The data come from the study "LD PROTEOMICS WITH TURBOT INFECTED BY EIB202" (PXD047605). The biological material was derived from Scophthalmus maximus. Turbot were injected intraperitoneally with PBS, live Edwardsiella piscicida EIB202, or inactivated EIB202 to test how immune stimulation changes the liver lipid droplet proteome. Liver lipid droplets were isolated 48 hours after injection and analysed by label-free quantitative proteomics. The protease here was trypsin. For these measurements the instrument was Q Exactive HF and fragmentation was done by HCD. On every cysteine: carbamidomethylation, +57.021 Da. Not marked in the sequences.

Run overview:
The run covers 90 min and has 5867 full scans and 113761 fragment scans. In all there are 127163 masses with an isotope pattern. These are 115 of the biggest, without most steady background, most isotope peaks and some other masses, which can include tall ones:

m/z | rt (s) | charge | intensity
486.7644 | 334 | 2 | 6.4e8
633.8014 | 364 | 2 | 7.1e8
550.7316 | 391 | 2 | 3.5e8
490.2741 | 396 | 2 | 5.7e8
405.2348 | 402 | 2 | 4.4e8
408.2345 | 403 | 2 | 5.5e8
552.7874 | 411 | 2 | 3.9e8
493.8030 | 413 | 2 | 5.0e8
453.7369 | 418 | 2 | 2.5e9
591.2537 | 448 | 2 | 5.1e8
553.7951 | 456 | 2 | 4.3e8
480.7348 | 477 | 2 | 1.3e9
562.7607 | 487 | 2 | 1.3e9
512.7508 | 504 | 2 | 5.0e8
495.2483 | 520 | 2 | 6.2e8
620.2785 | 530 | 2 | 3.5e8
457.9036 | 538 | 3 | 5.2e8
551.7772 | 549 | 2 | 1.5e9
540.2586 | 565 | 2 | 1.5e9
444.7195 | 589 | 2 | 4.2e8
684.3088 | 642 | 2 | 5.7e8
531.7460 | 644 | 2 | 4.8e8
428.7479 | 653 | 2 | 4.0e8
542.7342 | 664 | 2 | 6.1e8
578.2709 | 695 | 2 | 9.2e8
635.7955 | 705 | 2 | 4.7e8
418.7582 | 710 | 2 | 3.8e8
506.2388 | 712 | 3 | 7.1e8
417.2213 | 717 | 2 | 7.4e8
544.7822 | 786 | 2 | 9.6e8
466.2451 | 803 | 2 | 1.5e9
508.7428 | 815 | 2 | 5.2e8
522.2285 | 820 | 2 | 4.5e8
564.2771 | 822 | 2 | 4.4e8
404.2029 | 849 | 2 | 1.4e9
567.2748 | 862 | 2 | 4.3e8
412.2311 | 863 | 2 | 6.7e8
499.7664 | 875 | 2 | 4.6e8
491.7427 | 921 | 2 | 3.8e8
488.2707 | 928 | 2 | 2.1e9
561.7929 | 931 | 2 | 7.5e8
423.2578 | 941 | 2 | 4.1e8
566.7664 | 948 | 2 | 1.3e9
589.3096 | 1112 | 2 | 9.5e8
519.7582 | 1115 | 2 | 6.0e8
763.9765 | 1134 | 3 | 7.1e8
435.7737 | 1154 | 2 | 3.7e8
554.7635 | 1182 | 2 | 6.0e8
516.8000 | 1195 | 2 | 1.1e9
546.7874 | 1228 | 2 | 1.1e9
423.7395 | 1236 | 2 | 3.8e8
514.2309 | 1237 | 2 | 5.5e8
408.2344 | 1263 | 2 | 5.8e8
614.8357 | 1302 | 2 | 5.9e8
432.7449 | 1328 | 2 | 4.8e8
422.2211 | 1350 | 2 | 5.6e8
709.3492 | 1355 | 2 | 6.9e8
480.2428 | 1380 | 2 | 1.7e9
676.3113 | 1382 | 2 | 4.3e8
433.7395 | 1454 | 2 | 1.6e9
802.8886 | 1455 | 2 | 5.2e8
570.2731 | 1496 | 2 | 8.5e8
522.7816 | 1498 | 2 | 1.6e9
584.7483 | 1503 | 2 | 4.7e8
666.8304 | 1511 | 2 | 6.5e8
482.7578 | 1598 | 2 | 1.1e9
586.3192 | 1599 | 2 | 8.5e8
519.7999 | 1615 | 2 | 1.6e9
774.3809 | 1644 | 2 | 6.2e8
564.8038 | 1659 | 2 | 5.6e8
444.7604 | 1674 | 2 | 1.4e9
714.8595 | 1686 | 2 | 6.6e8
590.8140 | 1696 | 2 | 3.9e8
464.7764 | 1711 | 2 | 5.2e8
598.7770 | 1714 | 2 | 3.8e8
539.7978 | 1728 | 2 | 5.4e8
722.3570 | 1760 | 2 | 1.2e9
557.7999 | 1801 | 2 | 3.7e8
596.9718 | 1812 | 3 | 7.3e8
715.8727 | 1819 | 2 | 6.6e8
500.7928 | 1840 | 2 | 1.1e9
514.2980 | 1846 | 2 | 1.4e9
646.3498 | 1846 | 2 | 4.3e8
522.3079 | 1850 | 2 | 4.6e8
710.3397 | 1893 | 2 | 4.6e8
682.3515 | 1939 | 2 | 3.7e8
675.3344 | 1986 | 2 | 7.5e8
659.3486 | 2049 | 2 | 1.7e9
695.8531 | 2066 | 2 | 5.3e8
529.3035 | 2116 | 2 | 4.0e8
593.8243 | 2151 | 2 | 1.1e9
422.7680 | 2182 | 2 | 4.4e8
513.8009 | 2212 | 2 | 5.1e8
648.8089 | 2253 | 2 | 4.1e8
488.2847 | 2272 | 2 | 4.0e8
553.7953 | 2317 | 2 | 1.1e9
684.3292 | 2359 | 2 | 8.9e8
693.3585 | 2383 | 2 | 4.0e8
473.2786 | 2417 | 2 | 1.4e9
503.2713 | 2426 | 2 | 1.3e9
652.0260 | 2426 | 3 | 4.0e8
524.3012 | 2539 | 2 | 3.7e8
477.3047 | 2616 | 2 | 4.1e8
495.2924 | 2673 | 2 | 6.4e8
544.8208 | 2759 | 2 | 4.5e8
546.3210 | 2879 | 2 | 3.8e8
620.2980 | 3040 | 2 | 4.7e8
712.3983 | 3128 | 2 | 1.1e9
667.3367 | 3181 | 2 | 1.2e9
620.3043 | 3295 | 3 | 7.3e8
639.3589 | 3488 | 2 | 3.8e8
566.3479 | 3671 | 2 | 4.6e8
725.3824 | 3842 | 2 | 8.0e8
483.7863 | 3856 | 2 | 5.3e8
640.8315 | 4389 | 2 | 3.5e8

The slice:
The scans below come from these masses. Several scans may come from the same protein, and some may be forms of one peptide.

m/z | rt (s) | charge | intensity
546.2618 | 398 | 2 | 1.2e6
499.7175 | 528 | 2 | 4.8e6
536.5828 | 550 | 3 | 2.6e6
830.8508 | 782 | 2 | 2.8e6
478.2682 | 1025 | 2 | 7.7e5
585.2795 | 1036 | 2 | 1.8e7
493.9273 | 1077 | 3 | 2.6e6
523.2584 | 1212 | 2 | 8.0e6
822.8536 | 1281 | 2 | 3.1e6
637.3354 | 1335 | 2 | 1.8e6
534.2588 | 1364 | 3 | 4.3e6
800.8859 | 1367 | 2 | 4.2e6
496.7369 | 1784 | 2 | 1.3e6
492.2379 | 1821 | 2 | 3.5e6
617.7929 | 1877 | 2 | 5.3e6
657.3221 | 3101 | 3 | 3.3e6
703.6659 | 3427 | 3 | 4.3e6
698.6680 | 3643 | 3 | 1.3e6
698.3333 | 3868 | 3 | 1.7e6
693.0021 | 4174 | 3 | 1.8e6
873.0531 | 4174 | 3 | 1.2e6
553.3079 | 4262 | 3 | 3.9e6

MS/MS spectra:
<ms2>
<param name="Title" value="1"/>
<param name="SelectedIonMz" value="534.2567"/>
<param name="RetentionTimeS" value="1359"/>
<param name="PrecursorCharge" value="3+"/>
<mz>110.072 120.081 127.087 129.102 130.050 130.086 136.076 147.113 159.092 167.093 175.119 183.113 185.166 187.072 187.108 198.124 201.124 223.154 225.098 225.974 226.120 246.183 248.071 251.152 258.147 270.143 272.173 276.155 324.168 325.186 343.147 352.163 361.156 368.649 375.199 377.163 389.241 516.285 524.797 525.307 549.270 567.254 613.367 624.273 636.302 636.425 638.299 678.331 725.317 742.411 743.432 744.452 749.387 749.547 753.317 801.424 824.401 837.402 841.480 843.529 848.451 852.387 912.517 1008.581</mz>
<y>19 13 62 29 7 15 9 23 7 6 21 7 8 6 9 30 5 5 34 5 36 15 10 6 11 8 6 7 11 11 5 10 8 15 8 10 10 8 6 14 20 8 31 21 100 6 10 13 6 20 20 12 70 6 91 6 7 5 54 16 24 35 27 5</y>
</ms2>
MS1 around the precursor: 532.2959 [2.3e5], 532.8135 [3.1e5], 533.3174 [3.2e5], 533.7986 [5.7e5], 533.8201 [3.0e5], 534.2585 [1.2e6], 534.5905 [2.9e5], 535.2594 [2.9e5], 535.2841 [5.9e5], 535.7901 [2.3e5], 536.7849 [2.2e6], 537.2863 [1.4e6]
Identified fragments:
  147.113 y1 +K
  276.155 y2 +E
  389.241 y3 +L
  549.270 y4 +C
  636.302 y5 +S
  749.387 y6 +I
  375.199 y6++
  848.451 y7 +V
  352.163 b3 +DVH
  567.254 b5 +SQ
  624.273 b6 +G
  753.317 b7 +E
  377.163 b7++
  852.387 b8 +V
  129.102 y1-H2O
  130.086 y1-NH3
  258.147 y2-H2O
  368.649 b7-NH3++
  187.108 a2
  324.168 a3
  183.113 internal-IS-H2O
  187.072 internal-GE
  201.124 internal-IS
  225.098 internal-HS
  248.071 internal-SC
  361.156 internal-ISC
  110.072 immonium H
Sequences that fit:
  DVHSQGEVISCLEK | 0.90
Source protein: Golgi apparatus protein 1 (LOC118302839, A0A8D3D1E3)

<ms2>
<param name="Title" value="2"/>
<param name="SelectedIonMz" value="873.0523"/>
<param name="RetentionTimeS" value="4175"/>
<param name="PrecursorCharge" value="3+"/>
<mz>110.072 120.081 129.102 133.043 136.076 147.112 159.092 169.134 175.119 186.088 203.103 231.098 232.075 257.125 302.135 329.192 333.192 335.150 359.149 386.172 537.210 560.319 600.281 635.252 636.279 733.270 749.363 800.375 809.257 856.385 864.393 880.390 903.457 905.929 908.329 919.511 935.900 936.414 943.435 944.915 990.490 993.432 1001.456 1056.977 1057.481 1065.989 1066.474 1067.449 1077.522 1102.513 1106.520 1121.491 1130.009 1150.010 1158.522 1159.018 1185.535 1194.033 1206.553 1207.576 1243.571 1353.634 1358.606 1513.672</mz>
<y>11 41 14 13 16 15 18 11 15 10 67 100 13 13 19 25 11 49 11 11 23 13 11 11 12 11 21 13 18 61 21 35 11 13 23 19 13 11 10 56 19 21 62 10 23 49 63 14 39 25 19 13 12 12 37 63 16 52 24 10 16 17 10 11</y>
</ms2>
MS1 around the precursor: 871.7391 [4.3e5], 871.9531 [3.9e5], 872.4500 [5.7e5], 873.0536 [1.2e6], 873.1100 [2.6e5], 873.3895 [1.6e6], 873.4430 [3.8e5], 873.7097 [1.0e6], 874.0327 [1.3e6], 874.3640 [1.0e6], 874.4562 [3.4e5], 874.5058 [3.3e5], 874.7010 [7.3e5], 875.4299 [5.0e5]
Identified fragments:
  175.119 y1 +R
  335.150 y2 +C
  537.210 y4 +SD
  636.279 y5 +V
  749.363 y6 +L
  864.393 y7 +D
  993.432 y8 +E
  1106.520 y9 +L
  1243.571 y10 +H
  1358.606 y11 +D
  800.375 y13++ +LQ
  880.390 y14++ +C
  944.915 y15++ +E
  1001.456 y16++ +L
  1130.009 y18++ +QE
  1158.522 y19++ +G
  1194.033 y20++ +A
  231.098 b2 +TE
  302.135 b3 +A
  1056.977 y17-H2O++
  1121.491 y18-NH3++
  1150.010 y19-NH3++
  203.103 a2
  186.088 internal-GQ
  257.125 internal-AGQ
  110.072 immonium H
  133.043 immonium C(cam)
  1057.481 y17-H2O++ iso1
  1159.018 y19++ iso1
Sequences that fit:
  TEAGQELECLQDHLEDLVSDCR | 0.99
Source protein: a variant or close relative of Golgi apparatus protein 1 (LOC118302839, A0A8D3D1E3)
Apparently also in the isolation window: ACMEEGMVPTCFESSDDLGGLWK (3+), giving y1 147.112, b2 232.075, y2 333.192, y5 560.319, y8 903.457, b8 908.329, y9 990.490, y10 1077.522, y12 1353.634, y13 1513.672

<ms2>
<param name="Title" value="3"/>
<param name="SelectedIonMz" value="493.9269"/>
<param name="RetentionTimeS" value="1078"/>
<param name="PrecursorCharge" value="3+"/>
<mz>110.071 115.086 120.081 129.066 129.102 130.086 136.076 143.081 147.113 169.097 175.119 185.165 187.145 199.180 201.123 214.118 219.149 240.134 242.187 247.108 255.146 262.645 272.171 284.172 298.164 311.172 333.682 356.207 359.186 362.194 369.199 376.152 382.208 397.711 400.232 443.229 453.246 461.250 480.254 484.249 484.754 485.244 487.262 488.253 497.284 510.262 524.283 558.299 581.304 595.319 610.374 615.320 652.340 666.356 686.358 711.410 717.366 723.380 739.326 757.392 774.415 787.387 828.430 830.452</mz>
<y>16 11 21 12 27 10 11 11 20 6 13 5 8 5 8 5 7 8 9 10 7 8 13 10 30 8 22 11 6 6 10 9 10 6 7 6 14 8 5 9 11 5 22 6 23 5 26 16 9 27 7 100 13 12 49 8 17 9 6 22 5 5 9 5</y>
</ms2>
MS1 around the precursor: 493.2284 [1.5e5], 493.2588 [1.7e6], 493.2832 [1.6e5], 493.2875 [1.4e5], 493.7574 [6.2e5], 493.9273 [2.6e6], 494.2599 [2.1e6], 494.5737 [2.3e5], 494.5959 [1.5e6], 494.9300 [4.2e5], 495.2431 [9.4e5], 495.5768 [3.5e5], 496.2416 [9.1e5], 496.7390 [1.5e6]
Identified fragments:
  175.119 y1 +R
  272.171 y2 +P
  400.232 y3 +Q
  487.262 y4 +S
  558.299 y5 +A
  615.320 y6 +G
  686.358 y7 +A
  757.392 y8 +A
  828.430 y9 +A
  129.066 b2 +GA
  510.262 b7
  581.304 b8 +A
  652.340 b9 +A
  723.380 b10 +A
  255.146 y2-NH3
  488.253 precursor-NH3+++
  214.118 internal-AAA
  240.134 internal-APA
  311.172 internal-APAA
  382.208 internal-PAAAA
  453.246 internal-PAAAAA
Sequences that fit:
  GAPAAAAAAAAAGASQPR | 0.99
Source protein: Golgi apparatus protein 1 (LOC118302839, A0A8D3D1E3)

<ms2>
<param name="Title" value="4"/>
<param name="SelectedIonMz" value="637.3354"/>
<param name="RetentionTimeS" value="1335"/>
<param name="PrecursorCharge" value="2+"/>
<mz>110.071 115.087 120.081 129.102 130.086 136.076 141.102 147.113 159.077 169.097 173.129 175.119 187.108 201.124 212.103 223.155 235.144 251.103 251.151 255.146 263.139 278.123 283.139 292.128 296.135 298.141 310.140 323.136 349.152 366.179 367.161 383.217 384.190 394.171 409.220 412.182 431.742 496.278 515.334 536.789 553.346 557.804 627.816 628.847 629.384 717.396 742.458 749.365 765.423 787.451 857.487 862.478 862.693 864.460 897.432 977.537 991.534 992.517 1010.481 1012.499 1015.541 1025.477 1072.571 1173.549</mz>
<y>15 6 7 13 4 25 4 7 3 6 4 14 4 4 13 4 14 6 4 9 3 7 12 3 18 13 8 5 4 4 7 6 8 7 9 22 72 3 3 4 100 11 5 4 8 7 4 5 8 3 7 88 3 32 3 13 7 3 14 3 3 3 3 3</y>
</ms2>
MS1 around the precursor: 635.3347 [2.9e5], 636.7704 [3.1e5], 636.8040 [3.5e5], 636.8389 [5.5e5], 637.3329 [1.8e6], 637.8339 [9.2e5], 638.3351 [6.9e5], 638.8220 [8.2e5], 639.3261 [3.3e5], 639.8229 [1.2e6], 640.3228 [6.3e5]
Identified fragments:
  175.119 y1 +R
  553.346 y5
  765.423 y7 +PD
  383.217 y7++
  862.478 y8 +P
  431.742 y8++
  212.103 b3 +GGP
  283.139 b4 +A
  412.182 b5 +E
  394.171 b5-H2O
  255.146 a4
  384.190 a5
  141.102 internal-PA-CO
  169.097 internal-PA
  298.141 internal-PAE
  310.140 internal-PPD
Sequences that fit:
  GGPAEPPDPPAIR | 0.90
Source protein: Golgi apparatus protein 1 (LOC118302839, A0A8D3D1E3)

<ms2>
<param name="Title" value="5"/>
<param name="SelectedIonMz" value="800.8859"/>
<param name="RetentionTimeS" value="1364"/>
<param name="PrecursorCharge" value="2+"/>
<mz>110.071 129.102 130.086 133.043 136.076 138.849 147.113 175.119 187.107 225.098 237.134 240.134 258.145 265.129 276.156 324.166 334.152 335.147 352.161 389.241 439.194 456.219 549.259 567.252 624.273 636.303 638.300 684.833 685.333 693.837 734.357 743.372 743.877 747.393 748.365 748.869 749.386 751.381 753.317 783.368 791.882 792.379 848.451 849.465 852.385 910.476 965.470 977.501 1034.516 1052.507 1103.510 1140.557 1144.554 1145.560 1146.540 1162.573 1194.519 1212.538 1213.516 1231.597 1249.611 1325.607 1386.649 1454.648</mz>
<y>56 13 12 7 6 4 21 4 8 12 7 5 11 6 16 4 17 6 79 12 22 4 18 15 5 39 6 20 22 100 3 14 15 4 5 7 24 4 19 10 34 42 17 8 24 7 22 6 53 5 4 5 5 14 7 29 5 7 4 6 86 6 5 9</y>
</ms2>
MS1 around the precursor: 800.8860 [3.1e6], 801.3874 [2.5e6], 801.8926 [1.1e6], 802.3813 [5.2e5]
The same neutral mass as scan 1, in a different charge state and at about the same time. The peaks in common include that scan's b7, b8, y1, y2, y3, y5, y6 and y7.
Identified fragments:
  147.113 y1 +K
  276.156 y2 +E
  389.241 y3 +L
  636.303 y5 +SC
  749.386 y6 +I
  848.451 y7 +V
  977.501 y8 +E
  1034.516 y9 +G
  1162.573 y10 +Q
  1249.611 y11 +S
  693.837 y12++ +H
  743.372 y13++ +V
  352.161 b3 +DVH
  439.194 b4 +S
  567.252 b5 +Q
  624.273 b6 +G
  753.317 b7 +E
  852.385 b8 +V
  965.470 b9 +I
  1052.507 b10 +S
  1212.538 b11 +C
  1325.607 b12 +L
  1454.648 b13 +E
  129.102 y1-H2O
  130.086 y1-NH3
  258.145 y2-H2O
  1145.560 y10-NH3
  1231.597 y11-H2O
  684.833 y12-H2O++
  334.152 b3-H2O
  1194.519 b11-H2O
  187.107 a2
  324.166 a3
  791.882 precursor-H2O++
  792.379 precursor-NH3++
  225.098 internal-HS
  237.134 internal-VH
  110.071 immonium H
  133.043 immonium C(cam)
  685.333 y12-H2O++ iso1
  743.877 y13++ iso1
Sequences that fit:
  DVHSQGEVISCLEK | 0.99
Source protein: Golgi apparatus protein 1 (LOC118302839, A0A8D3D1E3)

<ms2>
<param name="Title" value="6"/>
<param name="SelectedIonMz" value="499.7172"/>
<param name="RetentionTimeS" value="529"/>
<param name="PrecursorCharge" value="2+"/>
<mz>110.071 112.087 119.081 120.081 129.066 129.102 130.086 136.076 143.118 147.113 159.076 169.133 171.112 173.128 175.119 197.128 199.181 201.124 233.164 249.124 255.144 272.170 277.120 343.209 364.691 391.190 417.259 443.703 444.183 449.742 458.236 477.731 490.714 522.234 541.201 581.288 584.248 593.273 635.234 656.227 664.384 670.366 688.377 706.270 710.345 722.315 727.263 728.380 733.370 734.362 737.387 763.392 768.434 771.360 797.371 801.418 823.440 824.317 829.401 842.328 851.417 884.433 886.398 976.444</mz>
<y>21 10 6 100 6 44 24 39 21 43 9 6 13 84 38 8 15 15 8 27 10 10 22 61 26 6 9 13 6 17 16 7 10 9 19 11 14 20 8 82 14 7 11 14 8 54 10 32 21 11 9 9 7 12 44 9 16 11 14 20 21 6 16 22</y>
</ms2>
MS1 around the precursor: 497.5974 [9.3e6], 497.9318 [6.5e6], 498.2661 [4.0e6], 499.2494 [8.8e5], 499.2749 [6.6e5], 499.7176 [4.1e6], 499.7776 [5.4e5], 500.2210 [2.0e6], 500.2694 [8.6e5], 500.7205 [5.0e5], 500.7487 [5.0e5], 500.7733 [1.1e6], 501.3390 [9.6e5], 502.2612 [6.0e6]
Identified fragments:
  175.119 y1 +R
  391.190 y3 +SE
  522.234 y4 +M
  593.273 y5 +A
  722.315 y6 +E
  277.120 b2 +FE
  824.317 b7
  249.124 a2
  490.714 precursor-H2O++
  112.087 immonium R-NH3
  120.081 immonium F
Sequences that fit:
  FEEAMSER | 0.80
  something unlisted | 0.20
Source protein: a variant or close relative of Golgi apparatus protein 1 (LOC118302839, A0A8D3D1E3), if the peptide is right

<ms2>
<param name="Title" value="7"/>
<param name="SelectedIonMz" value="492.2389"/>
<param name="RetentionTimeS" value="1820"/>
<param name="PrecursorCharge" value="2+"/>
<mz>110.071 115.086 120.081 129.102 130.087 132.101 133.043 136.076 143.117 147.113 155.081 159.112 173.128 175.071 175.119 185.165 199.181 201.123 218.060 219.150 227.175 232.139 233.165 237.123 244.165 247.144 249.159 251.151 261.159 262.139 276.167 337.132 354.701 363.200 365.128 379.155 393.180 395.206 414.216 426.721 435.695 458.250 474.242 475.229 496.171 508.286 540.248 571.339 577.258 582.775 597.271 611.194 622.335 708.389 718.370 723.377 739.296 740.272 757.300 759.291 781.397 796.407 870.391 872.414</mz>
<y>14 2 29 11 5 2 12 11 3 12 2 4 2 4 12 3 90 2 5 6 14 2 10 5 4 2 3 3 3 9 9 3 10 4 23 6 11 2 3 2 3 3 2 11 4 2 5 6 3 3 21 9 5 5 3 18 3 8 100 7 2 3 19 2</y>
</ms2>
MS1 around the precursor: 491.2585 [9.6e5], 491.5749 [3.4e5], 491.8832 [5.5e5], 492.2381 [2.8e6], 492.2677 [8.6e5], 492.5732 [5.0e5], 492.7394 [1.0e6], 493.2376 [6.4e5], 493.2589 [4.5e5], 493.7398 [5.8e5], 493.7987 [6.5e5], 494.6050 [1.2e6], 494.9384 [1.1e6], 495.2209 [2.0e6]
Identified fragments:
  147.113 y1 +K
  262.139 y2 +D
  393.180 y3 +M
  540.248 y4 +F
  597.271 y5 +G
  757.300 y6 +C
  379.155 y6++
  870.391 y7 +I
  435.695 y7++
  227.175 b2 +LI
  129.102 y1-H2O
  130.087 y1-NH3
  739.296 y6-H2O
  740.272 y6-NH3
  199.181 a2
  218.060 internal-CG
  365.128 internal-CGF
  496.171 internal-CGFM
  120.081 immonium F
  133.043 immonium C(cam)
Sequences that fit:
  LICGFMDK | 0.99
Source protein: Golgi apparatus protein 1 (LOC118302839, A0A8D3D1E3)
Apparently also in the isolation window: IFTNLYGR (2+), giving y1 175.119, y2 232.139, b2 261.159, y3 395.206, y4 508.286, y5 622.335, y6 723.377

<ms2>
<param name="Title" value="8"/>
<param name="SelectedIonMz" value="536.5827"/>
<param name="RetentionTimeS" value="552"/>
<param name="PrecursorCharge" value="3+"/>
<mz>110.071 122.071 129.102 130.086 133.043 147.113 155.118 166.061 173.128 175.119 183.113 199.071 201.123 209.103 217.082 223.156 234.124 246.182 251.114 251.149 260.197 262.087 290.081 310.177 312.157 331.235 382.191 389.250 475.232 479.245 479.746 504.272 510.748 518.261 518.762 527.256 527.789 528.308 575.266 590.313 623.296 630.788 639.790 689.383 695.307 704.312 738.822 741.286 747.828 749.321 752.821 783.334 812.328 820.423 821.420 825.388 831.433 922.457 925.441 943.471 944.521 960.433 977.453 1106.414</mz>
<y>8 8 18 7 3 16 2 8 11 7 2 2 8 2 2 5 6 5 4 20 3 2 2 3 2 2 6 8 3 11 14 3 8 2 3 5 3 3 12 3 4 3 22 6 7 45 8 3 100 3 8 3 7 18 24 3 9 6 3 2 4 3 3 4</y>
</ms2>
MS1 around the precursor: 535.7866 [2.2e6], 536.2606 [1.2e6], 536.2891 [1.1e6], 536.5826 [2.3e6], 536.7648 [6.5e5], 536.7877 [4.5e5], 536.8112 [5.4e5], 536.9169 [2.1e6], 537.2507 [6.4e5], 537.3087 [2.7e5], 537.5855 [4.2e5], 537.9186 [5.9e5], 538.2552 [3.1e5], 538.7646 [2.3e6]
Identified fragments:
  175.119 y1 +R
  389.250 y3 +LT
  504.272 y4 +D
  475.232 y7++ +CRE
  510.748 y8++ +A
  575.266 y9++ +E
  639.790 y10++ +E
  704.312 y11++ +E
  747.828 y12++ +S
  201.123 b2 +LS
  630.788 y10-H2O++
  695.307 y11-H2O++
  738.822 y12-H2O++
  183.113 b2-H2O
  312.157 b3-H2O
  173.128 a2
  199.071 internal-SE-H2O
  217.082 internal-SE
  133.043 immonium C(cam)
Sequences that fit:
  LSEEEACREDLTR | 0.99
Source protein: Golgi apparatus protein 1 (LOC118302839, A0A8D3D1E3)
Apparently also in the isolation window: LHMVTNEVK (2+), giving y1 147.113, y2 246.182, b2 251.149, b3 382.191, y5 590.313, y6 689.383, y7 820.423, b7 825.388

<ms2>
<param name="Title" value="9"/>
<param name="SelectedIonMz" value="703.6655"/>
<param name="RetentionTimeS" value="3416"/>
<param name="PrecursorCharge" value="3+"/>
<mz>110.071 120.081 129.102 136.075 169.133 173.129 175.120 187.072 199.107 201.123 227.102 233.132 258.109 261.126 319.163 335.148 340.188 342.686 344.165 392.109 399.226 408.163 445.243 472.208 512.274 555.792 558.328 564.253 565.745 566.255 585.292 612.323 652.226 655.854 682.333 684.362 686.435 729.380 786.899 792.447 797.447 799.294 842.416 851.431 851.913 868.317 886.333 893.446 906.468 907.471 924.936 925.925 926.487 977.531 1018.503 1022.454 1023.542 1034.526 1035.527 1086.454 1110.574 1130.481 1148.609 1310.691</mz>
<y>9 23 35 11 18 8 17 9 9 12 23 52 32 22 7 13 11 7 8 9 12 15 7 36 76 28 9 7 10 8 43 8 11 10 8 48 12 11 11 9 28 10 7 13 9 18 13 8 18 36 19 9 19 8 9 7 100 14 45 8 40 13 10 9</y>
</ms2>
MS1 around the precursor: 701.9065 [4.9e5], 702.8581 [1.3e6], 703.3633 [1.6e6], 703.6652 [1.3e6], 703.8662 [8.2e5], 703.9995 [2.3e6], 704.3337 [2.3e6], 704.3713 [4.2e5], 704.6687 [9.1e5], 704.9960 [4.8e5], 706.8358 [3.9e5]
Identified fragments:
  175.120 y1 +R
  335.148 y2 +C
  472.208 y3 +H
  585.292 y4 +L
  684.362 y5 +V
  342.686 y5++
  797.447 y6 +I
  399.226 y6++
  926.487 y7 +E
  1023.542 y8 +P
  512.274 y8++
  1110.574 y9 +S
  555.792 y9++
  612.323 y10++ +L
  1310.691 y11 +S
  655.854 y11++
  729.380 y12++ +F
  786.899 y13++ +D
  851.431 y14++ +E
  924.936 y15++ +M(+15.99)
  261.126 b2 +M(+15.99)L
  408.163 b3 +M(+15.99)
  652.226 b5 +ED
  799.294 b6 +F
  886.333 b7 +S
  1086.454 b9 +LS
  842.416 y14-H2O++
  344.165 b3-CH4SO
  868.317 b7-H2O
  1022.454 b9-CH4SO
  233.132 a2
  682.333 precursor-CH4SO+++
  173.129 internal-SL-CO
  199.107 internal-PE-CO
  201.123 internal-SL
  227.102 internal-PE
  340.188 internal-PEI
  110.071 immonium H
  120.081 immonium F
Sequences that fit:
  M(+15.99)LM(+15.99)EDFSLSPEIVLHCR | 0.99
Source protein: Golgi apparatus protein 1 (LOC118302839, A0A8D3D1E3)

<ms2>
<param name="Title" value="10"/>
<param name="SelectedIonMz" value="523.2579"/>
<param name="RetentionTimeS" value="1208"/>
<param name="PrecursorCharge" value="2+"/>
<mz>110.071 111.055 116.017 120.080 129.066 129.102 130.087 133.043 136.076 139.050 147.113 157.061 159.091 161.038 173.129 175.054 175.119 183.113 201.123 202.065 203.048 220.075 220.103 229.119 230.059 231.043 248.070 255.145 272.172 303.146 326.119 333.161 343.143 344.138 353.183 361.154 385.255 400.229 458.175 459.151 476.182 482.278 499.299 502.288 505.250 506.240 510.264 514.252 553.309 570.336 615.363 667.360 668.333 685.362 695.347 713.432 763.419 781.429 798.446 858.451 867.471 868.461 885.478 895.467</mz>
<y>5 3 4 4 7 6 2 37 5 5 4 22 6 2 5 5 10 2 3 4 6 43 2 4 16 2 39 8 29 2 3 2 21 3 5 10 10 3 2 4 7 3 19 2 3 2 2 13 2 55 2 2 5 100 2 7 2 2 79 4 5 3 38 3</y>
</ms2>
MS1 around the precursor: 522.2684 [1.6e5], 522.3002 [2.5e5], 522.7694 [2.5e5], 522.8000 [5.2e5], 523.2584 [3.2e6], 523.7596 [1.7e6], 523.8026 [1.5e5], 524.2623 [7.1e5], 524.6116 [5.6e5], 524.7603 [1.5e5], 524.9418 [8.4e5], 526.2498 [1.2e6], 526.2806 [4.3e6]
Identified fragments:
  175.119 y1 +R
  272.172 y2 +P
  385.255 y3 +L
  499.299 y4 +N
  570.336 y5 +A
  685.362 y6 +D
  798.446 y7 +L
  885.478 y8 +S
  248.070 b2 +CS
  361.154 b3 +L
  476.182 b4 +D
  255.145 y2-NH3
  553.309 y5-NH3
  668.333 y6-NH3
  867.471 y8-H2O
  230.059 b2-H2O
  343.143 b3-H2O
  458.175 b4-H2O
  133.043 a1
  220.075 a2
  333.161 a3
  514.252 precursor-H2O++
  173.129 internal-SL-CO
  183.113 internal-SL-H2O
  201.123 internal-SL
  229.119 internal-LD
Sequences that fit:
  CSLDANLPR | 0.99
Source protein: Golgi apparatus protein 1 (LOC118302839, A0A8D3D1E3)

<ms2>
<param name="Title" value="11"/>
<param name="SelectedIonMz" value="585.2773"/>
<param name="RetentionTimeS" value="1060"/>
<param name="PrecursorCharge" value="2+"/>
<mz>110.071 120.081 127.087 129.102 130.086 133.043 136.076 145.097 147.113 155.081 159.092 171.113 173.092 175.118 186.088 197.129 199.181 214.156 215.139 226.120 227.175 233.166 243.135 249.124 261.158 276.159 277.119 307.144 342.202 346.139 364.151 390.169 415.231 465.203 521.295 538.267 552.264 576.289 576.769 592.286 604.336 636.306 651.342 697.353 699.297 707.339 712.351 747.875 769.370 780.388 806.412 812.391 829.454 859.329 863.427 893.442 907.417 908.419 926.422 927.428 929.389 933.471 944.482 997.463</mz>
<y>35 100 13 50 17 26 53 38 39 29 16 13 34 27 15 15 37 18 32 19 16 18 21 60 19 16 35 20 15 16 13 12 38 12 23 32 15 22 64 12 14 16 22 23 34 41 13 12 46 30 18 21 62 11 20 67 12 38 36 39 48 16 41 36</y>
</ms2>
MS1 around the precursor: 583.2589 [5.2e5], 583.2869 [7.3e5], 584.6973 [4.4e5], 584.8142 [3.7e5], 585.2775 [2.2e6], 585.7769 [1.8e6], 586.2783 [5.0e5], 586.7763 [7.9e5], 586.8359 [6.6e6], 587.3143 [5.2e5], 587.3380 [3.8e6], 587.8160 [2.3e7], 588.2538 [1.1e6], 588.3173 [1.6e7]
Identified fragments:
  147.113 y1 +K
  307.144 y2 +C
  636.306 y5 +TEV
  707.339 y6 +A
  806.412 y7 +V
  893.442 y8 +S
  277.119 b2 +FE
  364.151 b3 +S
  129.102 y1-H2O
  130.086 y1-NH3
  346.139 b3-H2O
  249.124 a2
  576.769 precursor-NH3++
  120.081 immonium F
  133.043 immonium C(cam)
Sequences that fit:
  FESVATEVCK | 0.99
Source protein: Golgi apparatus protein 1 (LOC118302839, A0A8D3D1E3)

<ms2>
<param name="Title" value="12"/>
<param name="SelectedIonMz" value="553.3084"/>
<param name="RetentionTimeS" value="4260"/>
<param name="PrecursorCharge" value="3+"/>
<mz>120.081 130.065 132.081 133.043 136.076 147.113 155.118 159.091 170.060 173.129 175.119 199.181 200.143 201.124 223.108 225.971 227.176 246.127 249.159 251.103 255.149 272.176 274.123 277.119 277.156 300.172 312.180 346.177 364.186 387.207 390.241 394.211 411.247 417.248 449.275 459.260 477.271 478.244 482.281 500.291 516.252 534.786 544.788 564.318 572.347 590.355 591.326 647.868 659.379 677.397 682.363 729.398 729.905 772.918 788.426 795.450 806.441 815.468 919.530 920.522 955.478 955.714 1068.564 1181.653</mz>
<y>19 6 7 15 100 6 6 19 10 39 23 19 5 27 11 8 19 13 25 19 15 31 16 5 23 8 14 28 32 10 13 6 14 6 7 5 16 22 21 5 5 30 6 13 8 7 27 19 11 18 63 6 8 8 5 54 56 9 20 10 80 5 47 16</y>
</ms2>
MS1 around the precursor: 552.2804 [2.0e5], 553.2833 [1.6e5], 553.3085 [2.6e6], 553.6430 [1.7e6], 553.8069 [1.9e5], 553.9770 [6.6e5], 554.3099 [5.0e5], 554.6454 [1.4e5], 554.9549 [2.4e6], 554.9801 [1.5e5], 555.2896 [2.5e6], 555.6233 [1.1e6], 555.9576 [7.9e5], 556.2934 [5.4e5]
Identified fragments:
  175.119 y1 +R
  312.180 y2 +H
  411.247 y3 +V
  482.281 y4 +A
  682.363 y6 +EA
  795.450 y7 +L
  955.478 y8 +C
  478.244 y8++
  1068.564 y9 +L
  534.786 y9++
  1181.653 y10 +L
  591.326 y10++
  647.868 y11++ +L
  729.398 y12++ +Y
  772.918 y13++ +S
  201.124 b2 +LS
  364.186 b3 +Y
  477.271 b4 +L
  590.355 b5 +L
  346.177 b3-H2O
  459.260 b4-H2O
  572.347 b5-H2O
  173.129 a2
  449.275 a4
  199.181 internal-LL-CO
  223.108 internal-SY-CO
  227.176 internal-LL
  246.127 internal-LC-CO
  249.159 internal-YL-CO
  251.103 internal-SY
  274.123 internal-LC
  277.156 internal-YL
  387.207 internal-LLC
  390.241 internal-YLL
  500.291 internal-LLLC
  516.252 internal-LCLE
  133.043 immonium C(cam)
  136.076 immonium Y
  729.905 y12++ iso1
Sequences that fit:
  LSYLLLCLEAAVHR | 0.99
Source protein: Golgi apparatus protein 1 (LOC118302839, A0A8D3D1E3)

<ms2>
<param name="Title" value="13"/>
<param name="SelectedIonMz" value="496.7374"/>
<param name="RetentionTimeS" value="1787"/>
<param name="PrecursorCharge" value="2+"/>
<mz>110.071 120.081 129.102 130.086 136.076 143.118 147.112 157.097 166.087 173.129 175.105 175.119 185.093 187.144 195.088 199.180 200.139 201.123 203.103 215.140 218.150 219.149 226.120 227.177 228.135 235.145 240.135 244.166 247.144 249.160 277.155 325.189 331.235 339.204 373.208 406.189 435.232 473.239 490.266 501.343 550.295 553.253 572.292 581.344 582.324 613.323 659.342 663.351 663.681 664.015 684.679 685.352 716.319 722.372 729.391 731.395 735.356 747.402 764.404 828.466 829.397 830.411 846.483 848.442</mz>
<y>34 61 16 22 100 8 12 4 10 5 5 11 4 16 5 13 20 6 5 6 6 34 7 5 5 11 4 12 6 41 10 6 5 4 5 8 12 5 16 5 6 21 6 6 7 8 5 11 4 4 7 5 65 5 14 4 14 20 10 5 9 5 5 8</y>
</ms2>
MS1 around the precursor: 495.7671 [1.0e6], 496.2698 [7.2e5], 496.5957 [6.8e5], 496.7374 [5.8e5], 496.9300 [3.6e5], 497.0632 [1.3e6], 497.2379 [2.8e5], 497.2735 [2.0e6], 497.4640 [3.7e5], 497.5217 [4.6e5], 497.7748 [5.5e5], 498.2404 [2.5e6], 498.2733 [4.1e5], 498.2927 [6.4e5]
Identified fragments:
  175.119 y1 +R
  406.189 y3 +AC
  553.253 y4 +F
  716.319 y5 +Y
  829.397 y6 +L
  277.155 b2 +YL
  249.160 a2
  120.081 immonium F
  136.076 immonium Y
Sequences that fit:
  YLYFACR | 0.80
  something unlisted | 0.20
Source protein: a variant or close relative of Golgi apparatus protein 1 (LOC118302839, A0A8D3D1E3), if the peptide is right

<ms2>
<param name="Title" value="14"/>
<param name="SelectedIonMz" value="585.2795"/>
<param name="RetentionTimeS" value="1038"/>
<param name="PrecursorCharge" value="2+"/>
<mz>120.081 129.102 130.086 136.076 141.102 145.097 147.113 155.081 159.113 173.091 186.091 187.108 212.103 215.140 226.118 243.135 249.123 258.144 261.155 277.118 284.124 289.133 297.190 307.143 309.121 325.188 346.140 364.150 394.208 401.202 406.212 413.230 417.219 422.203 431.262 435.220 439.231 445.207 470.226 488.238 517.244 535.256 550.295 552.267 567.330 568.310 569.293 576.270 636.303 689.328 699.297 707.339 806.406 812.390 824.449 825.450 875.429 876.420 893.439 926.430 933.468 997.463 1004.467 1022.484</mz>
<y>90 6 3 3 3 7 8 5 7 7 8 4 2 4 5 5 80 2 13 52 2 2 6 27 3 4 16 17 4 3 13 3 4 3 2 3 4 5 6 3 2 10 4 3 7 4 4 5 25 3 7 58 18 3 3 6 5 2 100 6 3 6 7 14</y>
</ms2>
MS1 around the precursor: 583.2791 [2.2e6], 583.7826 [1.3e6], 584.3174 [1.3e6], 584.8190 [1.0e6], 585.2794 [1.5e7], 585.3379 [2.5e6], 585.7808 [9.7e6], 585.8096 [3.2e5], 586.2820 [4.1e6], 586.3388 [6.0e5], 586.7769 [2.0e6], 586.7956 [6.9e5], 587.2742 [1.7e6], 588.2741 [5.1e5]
The same precursor as scan 11 and at about the same time. Recurring here: that scan's b2, b3, y1, y2, y5, y6, y7 and y8.
Identified fragments:
  147.113 y1 +K
  307.143 y2 +C
  406.212 y3 +V
  535.256 y4 +E
  636.303 y5 +T
  707.339 y6 +A
  806.406 y7 +V
  893.439 y8 +S
  1022.484 y9 +E
  277.118 b2 +FE
  364.150 b3 +S
  129.102 y1-H2O
  130.086 y1-NH3
  289.133 y2-H2O
  517.244 y4-H2O
  689.328 y6-H2O
  875.429 y8-H2O
  876.420 y8-NH3
  1004.467 y9-H2O
  346.140 b3-H2O
  445.207 b4-H2O
  249.123 a2
  576.270 precursor-H2O++
  159.113 internal-SV-CO
  187.108 internal-SV
  258.144 internal-SVA
  401.202 internal-VATE
  120.081 immonium F
Sequences that fit:
  FESVATEVCK | 0.99
Source protein: Golgi apparatus protein 1 (LOC118302839, A0A8D3D1E3)
Apparently also in the isolation window: ATANIM(+15.99)FEEK (2+), giving b2 173.091, y4 552.267, y5 699.297, y6 812.390, y7 926.430, y8 997.463

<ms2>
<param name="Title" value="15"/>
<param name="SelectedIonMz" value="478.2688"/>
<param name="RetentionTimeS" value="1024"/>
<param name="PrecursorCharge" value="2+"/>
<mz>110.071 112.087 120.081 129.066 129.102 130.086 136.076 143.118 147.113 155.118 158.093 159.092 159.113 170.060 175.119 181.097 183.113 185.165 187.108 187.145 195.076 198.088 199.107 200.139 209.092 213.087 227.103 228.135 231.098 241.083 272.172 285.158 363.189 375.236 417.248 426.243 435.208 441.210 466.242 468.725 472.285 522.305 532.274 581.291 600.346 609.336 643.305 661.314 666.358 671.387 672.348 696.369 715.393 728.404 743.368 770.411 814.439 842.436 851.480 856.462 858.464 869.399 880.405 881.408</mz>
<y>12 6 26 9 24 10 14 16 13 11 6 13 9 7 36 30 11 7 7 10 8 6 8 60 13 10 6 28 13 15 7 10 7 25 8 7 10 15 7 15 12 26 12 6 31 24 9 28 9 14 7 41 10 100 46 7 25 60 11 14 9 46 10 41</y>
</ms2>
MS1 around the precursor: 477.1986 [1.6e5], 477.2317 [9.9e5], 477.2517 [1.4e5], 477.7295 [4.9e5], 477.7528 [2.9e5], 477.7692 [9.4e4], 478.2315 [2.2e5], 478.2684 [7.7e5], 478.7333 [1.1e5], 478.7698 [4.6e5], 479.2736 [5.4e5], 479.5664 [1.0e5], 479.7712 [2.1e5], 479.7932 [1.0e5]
Identified fragments:
  175.119 y1 +R
  272.172 y2 +P
  472.285 y4 +SL
  600.346 y6 +GA
  671.387 y7 +A
  728.404 y8 +G
  228.135 b2 +NL
  285.158 b3 +G
  158.093 y1-NH3
  466.242 b6-H2O
  666.358 b8-H2O
  200.139 a2
  112.087 immonium R-NH3
Sequences that fit:
  NLGAGASLPR | 0.85
  something unlisted | 0.15
Source protein: a variant or close relative of Golgi apparatus protein 1 (LOC118302839, A0A8D3D1E3)

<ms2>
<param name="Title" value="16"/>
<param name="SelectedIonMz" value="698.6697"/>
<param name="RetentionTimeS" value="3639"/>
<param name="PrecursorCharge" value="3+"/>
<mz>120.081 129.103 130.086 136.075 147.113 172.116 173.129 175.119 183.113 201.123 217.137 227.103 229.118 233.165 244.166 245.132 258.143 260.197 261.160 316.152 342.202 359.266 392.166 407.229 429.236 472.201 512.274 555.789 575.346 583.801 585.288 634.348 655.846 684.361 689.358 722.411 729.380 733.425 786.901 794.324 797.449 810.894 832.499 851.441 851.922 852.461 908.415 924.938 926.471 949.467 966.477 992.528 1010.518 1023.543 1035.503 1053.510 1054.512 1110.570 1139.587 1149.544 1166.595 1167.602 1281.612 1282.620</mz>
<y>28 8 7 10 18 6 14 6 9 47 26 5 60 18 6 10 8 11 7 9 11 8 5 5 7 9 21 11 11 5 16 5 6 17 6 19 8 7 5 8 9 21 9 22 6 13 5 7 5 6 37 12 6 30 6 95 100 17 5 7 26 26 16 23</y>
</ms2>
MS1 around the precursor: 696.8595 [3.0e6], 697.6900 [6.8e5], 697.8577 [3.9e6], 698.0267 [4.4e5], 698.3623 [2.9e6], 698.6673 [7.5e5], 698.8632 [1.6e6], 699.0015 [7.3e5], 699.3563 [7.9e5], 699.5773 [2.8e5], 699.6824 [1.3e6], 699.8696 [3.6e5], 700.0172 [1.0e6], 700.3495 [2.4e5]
Identified fragments:
  175.119 y1 +R
  472.201 y3 +HC
  585.288 y4 +L
  684.361 y5 +V
  797.449 y6 +I
  926.471 y7 +E
  1023.543 y8 +P
  512.274 y8++
  1110.570 y9 +S
  555.789 y9++
  655.846 y11++ +SL
  729.380 y12++ +F
  786.901 y13++ +D
  924.938 y15++ +M(+15.99)E
  245.132 b2 +ML
  392.166 b3 +M(+15.99)
  217.137 a2
  342.202 internal-EIV
  120.081 immonium F
Sequences that fit:
  MLM(+15.99)EDFSLSPEIVLHCR via the M+1 peak | 0.99
Source protein: Golgi apparatus protein 1 (LOC118302839, A0A8D3D1E3)

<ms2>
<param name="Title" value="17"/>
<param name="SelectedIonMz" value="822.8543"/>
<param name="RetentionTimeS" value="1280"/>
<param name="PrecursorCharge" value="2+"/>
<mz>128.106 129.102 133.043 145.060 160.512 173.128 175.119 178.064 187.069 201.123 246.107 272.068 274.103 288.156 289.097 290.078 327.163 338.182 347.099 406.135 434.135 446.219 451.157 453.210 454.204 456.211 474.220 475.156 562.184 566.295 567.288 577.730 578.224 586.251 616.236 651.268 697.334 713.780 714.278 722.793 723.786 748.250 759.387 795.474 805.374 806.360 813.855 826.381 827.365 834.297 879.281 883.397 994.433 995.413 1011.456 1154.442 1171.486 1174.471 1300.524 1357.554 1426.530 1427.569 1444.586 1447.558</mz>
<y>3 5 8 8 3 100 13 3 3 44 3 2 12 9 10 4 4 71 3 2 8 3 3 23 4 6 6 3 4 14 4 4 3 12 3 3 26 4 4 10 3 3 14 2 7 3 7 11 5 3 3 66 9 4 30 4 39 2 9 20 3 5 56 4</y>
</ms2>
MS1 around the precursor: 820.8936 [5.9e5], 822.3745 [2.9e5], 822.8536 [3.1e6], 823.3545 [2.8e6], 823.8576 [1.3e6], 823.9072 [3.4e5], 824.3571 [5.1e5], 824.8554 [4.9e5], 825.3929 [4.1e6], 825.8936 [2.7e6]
Identified fragments:
  175.119 y1 +R
  338.182 y2 +Y
  453.210 y3 +D
  566.295 y4 +L
  697.334 y5 +M
  826.381 y6 +E
  883.397 y7 +G
  1011.456 y8 +Q
  1171.486 y9 +C
  586.251 y9++
  1300.524 y10 +E
  1357.554 y11 +G
  1444.586 y12 +S
  722.793 y12++
  201.123 b2 +TV
  288.156 b3 +S
  474.220 b5 +GE
  994.433 y8-NH3
  577.730 y9-NH3++
  1427.569 y12-NH3
  714.278 y12-NH3++
  327.163 b4-H2O
  456.211 b5-H2O
  616.236 b6-H2O
  173.128 a2
  813.855 precursor-H2O++
  145.060 internal-SG
  187.069 internal-GE
  272.068 internal-EC-H2O
  274.103 internal-SGE
  289.097 internal-CQ
  290.078 internal-EC
  347.099 internal-GEC
  434.135 internal-SGEC
  133.043 immonium C(cam)
Sequences that fit:
  TVSGECQGEMLDYR | 0.99
Source protein: Golgi apparatus protein 1 (LOC118302839, A0A8D3D1E3)

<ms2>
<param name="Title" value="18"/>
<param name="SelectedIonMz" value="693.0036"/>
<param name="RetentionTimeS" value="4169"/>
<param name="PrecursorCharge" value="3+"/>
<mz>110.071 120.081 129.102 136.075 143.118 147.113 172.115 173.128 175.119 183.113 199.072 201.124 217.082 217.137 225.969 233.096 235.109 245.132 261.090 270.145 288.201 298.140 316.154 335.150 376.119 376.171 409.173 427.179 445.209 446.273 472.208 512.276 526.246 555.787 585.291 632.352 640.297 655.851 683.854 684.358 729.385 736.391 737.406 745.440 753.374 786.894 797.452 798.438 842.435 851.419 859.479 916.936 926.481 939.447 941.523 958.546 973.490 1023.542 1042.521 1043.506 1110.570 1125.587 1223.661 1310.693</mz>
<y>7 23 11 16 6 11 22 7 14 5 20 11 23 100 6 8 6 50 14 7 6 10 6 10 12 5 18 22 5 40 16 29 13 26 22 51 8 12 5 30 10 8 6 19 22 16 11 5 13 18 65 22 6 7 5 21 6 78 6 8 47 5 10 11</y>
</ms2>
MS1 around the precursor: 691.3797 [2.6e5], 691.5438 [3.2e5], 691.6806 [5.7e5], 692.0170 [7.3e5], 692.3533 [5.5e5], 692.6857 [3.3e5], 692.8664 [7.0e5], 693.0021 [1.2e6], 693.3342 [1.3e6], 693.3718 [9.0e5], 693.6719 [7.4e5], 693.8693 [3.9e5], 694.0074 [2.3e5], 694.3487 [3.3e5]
Relative to scan 9, the neutral mass is about 31.99 Da lighter. Shared peaks include scan 9's y8++, y9, y9++, y11, y11++, y12++, y13++ and y14++. Shifted by that mass: scan 9's b3 to 376.171.
Identified fragments:
  175.119 y1 +R
  335.150 y2 +C
  472.208 y3 +H
  585.291 y4 +L
  684.358 y5 +V
  797.452 y6 +I
  926.481 y7 +E
  1023.542 y8 +P
  512.276 y8++
  1110.570 y9 +S
  555.787 y9++
  1223.661 y10 +L
  1310.693 y11 +S
  655.851 y11++
  729.385 y12++ +F
  786.894 y13++ +D
  851.419 y14++ +E
  916.936 y15++ +M
  973.490 y16++ +L
  245.132 b2 +ML
  376.171 b3 +M
  217.137 a2
  173.128 internal-SL-CO
  183.113 internal-SL-H2O
  201.124 internal-SL
  233.096 internal-ME-CO
  235.109 internal-FS
  261.090 internal-ME
  376.119 internal-MED
  110.071 immonium H
  120.081 immonium F
Sequences that fit:
  MLMEDFSLSPEIVLHCR | 0.99
Source protein: Golgi apparatus protein 1 (LOC118302839, A0A8D3D1E3)

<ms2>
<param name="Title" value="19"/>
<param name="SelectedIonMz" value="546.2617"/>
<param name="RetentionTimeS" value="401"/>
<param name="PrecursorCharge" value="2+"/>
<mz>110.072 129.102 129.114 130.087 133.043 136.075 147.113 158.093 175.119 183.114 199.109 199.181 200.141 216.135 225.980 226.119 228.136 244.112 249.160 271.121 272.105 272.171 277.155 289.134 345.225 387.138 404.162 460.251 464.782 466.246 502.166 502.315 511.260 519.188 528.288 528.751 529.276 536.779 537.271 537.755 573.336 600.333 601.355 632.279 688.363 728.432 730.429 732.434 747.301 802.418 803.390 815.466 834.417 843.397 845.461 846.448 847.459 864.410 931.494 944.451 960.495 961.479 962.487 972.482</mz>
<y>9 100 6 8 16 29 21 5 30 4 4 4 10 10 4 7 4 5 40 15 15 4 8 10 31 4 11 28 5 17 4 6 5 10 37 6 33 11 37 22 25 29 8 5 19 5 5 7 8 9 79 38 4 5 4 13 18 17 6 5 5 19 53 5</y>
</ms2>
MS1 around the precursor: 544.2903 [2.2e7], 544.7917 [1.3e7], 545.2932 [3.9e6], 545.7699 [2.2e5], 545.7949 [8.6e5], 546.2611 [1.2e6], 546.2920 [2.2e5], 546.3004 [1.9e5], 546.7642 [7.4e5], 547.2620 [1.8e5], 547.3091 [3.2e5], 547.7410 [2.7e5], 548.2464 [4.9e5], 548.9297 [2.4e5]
Identified fragments:
  175.119 y1 +R
  345.225 y3 +GL
  460.251 y4 +N(+0.98)
  573.336 y5 +I
  688.363 y6 +D
  803.390 y7 +D
  931.494 y8 +K
  466.246 y8++
  289.134 b2 +CK
  404.162 b3 +D
  519.188 b4 +D
  632.279 b5 +I
  747.301 b6 +N(+0.98)
  158.093 y1-NH3
  271.121 b2-H2O
  272.105 b2-NH3
  387.138 b3-NH3
  502.166 b4-NH3
  133.043 a1
  537.755 precursor-NH3++
  129.114 immonium R
Sequences that fit:
  CKDDIN(+0.98)GLR | 0.99
Source protein: Golgi apparatus protein 1 (LOC118302839, A0A8D3D1E3)

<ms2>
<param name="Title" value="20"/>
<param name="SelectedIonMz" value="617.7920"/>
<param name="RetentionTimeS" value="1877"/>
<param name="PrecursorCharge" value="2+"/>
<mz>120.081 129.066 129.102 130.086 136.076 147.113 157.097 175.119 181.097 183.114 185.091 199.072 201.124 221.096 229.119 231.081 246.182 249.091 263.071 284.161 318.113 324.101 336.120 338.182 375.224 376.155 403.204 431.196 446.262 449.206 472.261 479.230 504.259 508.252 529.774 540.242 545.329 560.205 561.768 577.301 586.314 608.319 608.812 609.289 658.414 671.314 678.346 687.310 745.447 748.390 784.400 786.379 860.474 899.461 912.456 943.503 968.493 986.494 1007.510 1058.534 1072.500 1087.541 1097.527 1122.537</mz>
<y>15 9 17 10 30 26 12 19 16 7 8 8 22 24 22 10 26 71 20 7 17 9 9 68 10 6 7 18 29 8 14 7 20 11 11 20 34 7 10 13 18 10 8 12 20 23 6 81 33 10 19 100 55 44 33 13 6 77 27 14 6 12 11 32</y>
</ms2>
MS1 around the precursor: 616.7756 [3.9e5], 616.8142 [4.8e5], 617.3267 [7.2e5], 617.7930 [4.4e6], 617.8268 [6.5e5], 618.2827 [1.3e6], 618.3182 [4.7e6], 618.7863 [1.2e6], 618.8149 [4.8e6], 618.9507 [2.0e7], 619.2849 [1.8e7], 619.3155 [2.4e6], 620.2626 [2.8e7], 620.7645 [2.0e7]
Identified fragments:
  175.119 y1 +R
  338.182 y2 +Y
  540.242 y4 +SD
  687.310 y5 +F
  786.379 y6 +V
  899.461 y7 +I
  986.494 y8 +S
  1087.541 y9 +T
  249.091 b2 +M(+15.99)T
  336.120 b3 +S
  449.206 b4 +I
  185.091 b2-CH4SO
  231.081 b2-H2O
  318.113 b3-H2O
  431.196 b4-H2O
  221.096 a2
  183.114 internal-SI-H2O
  201.124 internal-SI
  120.081 immonium F
  136.076 immonium Y
Sequences that fit:
  M(+15.99)TSIVFSDYR | 0.99
Source protein: Golgi apparatus protein 1 (LOC118302839, A0A8D3D1E3)
Apparently also in the isolation window: YCQLYAFDR (2+), giving b2 324.101, y4 508.252, y5 671.314, y6 784.400, y7 912.456

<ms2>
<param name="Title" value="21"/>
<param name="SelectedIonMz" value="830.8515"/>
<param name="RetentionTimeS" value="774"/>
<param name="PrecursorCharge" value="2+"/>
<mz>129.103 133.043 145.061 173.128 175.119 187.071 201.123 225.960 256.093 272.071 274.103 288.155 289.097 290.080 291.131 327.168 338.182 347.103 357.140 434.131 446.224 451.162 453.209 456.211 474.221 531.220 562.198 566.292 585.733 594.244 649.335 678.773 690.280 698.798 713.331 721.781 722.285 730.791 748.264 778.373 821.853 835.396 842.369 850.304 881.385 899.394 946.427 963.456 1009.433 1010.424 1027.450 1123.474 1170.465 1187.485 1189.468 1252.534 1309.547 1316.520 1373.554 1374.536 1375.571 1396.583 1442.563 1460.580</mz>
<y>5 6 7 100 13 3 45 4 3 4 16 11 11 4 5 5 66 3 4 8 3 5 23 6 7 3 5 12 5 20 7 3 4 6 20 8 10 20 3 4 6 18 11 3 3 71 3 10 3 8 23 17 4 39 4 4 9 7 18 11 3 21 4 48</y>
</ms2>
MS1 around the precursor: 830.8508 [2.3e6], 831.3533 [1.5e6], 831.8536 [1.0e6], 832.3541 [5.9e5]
Relative to scan 17, the neutral mass is about 15.99 Da heavier. Shared peaks include that scan's b2, b3, b5, y1, y2, y3 and y4. Moved by the same mass: scan 17's y5 to 713.331, y6 to 842.369, y7 to 899.394, y8 to 1027.450, y9 to 1187.485.
Identified fragments:
  175.119 y1 +R
  338.182 y2 +Y
  453.209 y3 +D
  566.292 y4 +L
  713.331 y5 +M(+15.99)
  842.369 y6 +E
  899.394 y7 +G
  1027.450 y8 +Q
  1187.485 y9 +C
  594.244 y9++
  1316.520 y10 +E
  1373.554 y11 +G
  1460.580 y12 +S
  730.791 y12++
  201.123 b2 +TV
  288.155 b3 +S
  474.221 b5 +GE
  649.335 y5-CH4SO
  778.373 y6-CH4SO
  835.396 y7-CH4SO
  881.385 y7-H2O
  963.456 y8-CH4SO
  1009.433 y8-H2O
  1010.424 y8-NH3
  1170.465 y9-NH3
  585.733 y9-NH3++
  1252.534 y10-CH4SO
  1309.547 y11-CH4SO
  1396.583 y12-CH4SO
  1442.563 y12-H2O
  698.798 y12-CH4SO++
  721.781 y12-H2O++
  722.285 y12-NH3++
  327.168 b4-H2O
  456.211 b5-H2O
  173.128 a2
  446.224 a5
  821.853 precursor-H2O++
  145.061 internal-SG
  187.071 internal-GE
  256.093 internal-SGE-H2O
  272.071 internal-EC-H2O
  274.103 internal-SGE
  289.097 internal-CQ
  290.080 internal-EC
  347.103 internal-GEC
  434.131 internal-SGEC
  133.043 immonium C(cam)
Sequences that fit:
  TVSGECQGEM(+15.99)LDYR | 0.99
Source protein: Golgi apparatus protein 1 (LOC118302839, A0A8D3D1E3)

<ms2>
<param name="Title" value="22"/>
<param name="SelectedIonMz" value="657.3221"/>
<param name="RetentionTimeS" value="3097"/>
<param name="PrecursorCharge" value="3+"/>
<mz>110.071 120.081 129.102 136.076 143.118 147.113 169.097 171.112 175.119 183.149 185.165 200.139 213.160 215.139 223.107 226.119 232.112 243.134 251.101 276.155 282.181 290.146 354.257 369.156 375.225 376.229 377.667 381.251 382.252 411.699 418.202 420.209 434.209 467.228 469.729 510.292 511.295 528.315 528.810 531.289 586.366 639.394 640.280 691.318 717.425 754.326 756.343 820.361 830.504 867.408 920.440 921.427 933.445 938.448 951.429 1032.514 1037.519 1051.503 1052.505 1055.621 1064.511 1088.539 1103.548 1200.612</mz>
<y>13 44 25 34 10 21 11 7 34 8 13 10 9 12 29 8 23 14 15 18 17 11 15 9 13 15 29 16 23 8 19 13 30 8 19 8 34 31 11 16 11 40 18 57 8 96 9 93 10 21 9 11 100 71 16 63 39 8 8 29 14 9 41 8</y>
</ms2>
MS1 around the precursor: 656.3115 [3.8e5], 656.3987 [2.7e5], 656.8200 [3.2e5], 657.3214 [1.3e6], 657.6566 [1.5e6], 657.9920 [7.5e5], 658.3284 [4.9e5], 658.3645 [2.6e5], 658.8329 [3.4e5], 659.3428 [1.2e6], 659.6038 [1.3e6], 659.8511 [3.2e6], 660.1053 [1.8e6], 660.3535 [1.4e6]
Identified fragments:
  175.119 y1 +R
  290.146 y2 +D
  418.202 y3 +Q
  531.289 y4 +L
  691.318 y5 +C
  820.361 y6 +E
  933.445 y7 +L
  467.228 y7++
  1032.514 y8 +V
  1103.548 y9 +A
  640.280 b5
  754.326 b6 +N
  377.667 b6++
  867.408 b7 +L
  434.209 b7++
  938.448 b8 +A
  469.729 b8++
  1037.519 b9 +V
  369.156 b6-NH3++
  920.440 b8-H2O
  921.427 b8-NH3
  143.118 internal-AV-CO
  171.112 internal-AV
  185.165 internal-VL-CO
  213.160 internal-VL
  215.139 internal-LE-CO
  243.134 internal-LE
  110.071 immonium H
Sequences that fit:
  HTWTNNLAVLECLQDR | 0.99
Source protein: Golgi apparatus protein 1 (LOC118302839, A0A8D3D1E3)

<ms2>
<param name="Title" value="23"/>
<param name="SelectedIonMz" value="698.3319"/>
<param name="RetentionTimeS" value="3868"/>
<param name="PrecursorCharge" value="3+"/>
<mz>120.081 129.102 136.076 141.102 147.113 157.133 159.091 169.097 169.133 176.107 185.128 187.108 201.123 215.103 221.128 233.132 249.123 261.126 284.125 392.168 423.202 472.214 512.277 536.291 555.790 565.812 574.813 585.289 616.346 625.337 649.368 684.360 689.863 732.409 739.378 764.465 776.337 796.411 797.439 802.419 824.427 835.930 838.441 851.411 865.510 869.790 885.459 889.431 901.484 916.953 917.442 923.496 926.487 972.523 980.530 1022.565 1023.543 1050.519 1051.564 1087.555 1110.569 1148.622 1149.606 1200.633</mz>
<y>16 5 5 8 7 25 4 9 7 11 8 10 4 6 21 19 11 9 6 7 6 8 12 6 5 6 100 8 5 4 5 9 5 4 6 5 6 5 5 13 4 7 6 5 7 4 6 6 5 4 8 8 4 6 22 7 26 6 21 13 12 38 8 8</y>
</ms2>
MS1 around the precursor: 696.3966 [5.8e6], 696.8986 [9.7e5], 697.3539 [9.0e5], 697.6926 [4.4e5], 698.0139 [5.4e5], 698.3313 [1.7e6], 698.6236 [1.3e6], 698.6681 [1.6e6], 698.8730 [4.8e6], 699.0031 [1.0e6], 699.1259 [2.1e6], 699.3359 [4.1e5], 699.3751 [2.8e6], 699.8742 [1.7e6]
Against scan 9, this peptide measures about 16.00 Da lighter. Shared peaks include scan 9's y4, y5, y6, y7, y8, y8++, y9 and y9++. Shifted by that mass, divided by the ion's charge: that scan's b3 to 392.168, y15++ to 916.953.
Identified fragments:
  472.214 y3 +HCR
  585.289 y4 +L
  684.360 y5 +V
  797.439 y6 +I
  926.487 y7 +E
  1023.543 y8 +P
  512.277 y8++
  1110.569 y9 +S
  555.790 y9++
  851.411 y14++
  916.953 y15++ +M
  261.126 b2 +M(+15.99)L
  392.168 b3 +M
  233.132 a2
  120.081 immonium F
Sequences that fit:
  M(+15.99)LMEDFSLSPEIVLHCR | 0.95
Source protein: Golgi apparatus protein 1 (LOC118302839, A0A8D3D1E3)

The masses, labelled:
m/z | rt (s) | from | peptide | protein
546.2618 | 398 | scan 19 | CKDDIN(+0.98)GLR | Golgi apparatus protein 1 (A0A8D3D1E3)
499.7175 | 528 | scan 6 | FEEAMSER (uncertain) | a variant or close relative of Golgi apparatus protein 1 (A0A8D3D1E3), if the peptide is right
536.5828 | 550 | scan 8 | LSEEEACREDLTR | Golgi apparatus protein 1 (A0A8D3D1E3)
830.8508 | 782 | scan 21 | TVSGECQGEM(+15.99)LDYR | Golgi apparatus protein 1 (A0A8D3D1E3)
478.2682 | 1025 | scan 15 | NLGAGASLPR | a variant or close relative of Golgi apparatus protein 1 (A0A8D3D1E3)
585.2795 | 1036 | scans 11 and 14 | FESVATEVCK | Golgi apparatus protein 1 (A0A8D3D1E3)
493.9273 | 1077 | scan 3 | GAPAAAAAAAAAGASQPR | Golgi apparatus protein 1 (A0A8D3D1E3)
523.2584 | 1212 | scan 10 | CSLDANLPR | Golgi apparatus protein 1 (A0A8D3D1E3)
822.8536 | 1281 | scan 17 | TVSGECQGEMLDYR | Golgi apparatus protein 1 (A0A8D3D1E3)
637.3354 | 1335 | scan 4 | GGPAEPPDPPAIR | Golgi apparatus protein 1 (A0A8D3D1E3)
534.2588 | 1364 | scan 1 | DVHSQGEVISCLEK | Golgi apparatus protein 1 (A0A8D3D1E3)
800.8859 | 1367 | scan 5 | DVHSQGEVISCLEK | Golgi apparatus protein 1 (A0A8D3D1E3)
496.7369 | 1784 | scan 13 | YLYFACR (uncertain) | a variant or close relative of Golgi apparatus protein 1 (A0A8D3D1E3), if the peptide is right
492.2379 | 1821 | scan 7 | LICGFMDK | Golgi apparatus protein 1 (A0A8D3D1E3)
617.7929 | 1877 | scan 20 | M(+15.99)TSIVFSDYR | Golgi apparatus protein 1 (A0A8D3D1E3)
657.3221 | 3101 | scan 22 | HTWTNNLAVLECLQDR | Golgi apparatus protein 1 (A0A8D3D1E3)
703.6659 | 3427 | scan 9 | M(+15.99)LM(+15.99)EDFSLSPEIVLHCR | Golgi apparatus protein 1 (A0A8D3D1E3)
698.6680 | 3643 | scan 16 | MLM(+15.99)EDFSLSPEIVLHCR via the M+1 peak | Golgi apparatus protein 1 (A0A8D3D1E3)
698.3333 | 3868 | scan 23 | M(+15.99)LMEDFSLSPEIVLHCR | Golgi apparatus protein 1 (A0A8D3D1E3)
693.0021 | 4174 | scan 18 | MLMEDFSLSPEIVLHCR | Golgi apparatus protein 1 (A0A8D3D1E3)
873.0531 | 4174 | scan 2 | TEAGQELECLQDHLEDLVSDCR | a variant or close relative of Golgi apparatus protein 1 (A0A8D3D1E3)
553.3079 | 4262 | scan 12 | LSYLLLCLEAAVHR | Golgi apparatus protein 1 (A0A8D3D1E3)

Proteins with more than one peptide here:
- Scans 1, 2, 3, 4, 5, 7, 8, 9, 10, 11, 12, 14, 15, 16, 17, 18, 19, 20, 21, 22 and 23: 15 peptides of Golgi apparatus protein 1 (LOC118302839, A0A8D3D1E3) or of its close relatives. Scans 6 and 13 may belong here too.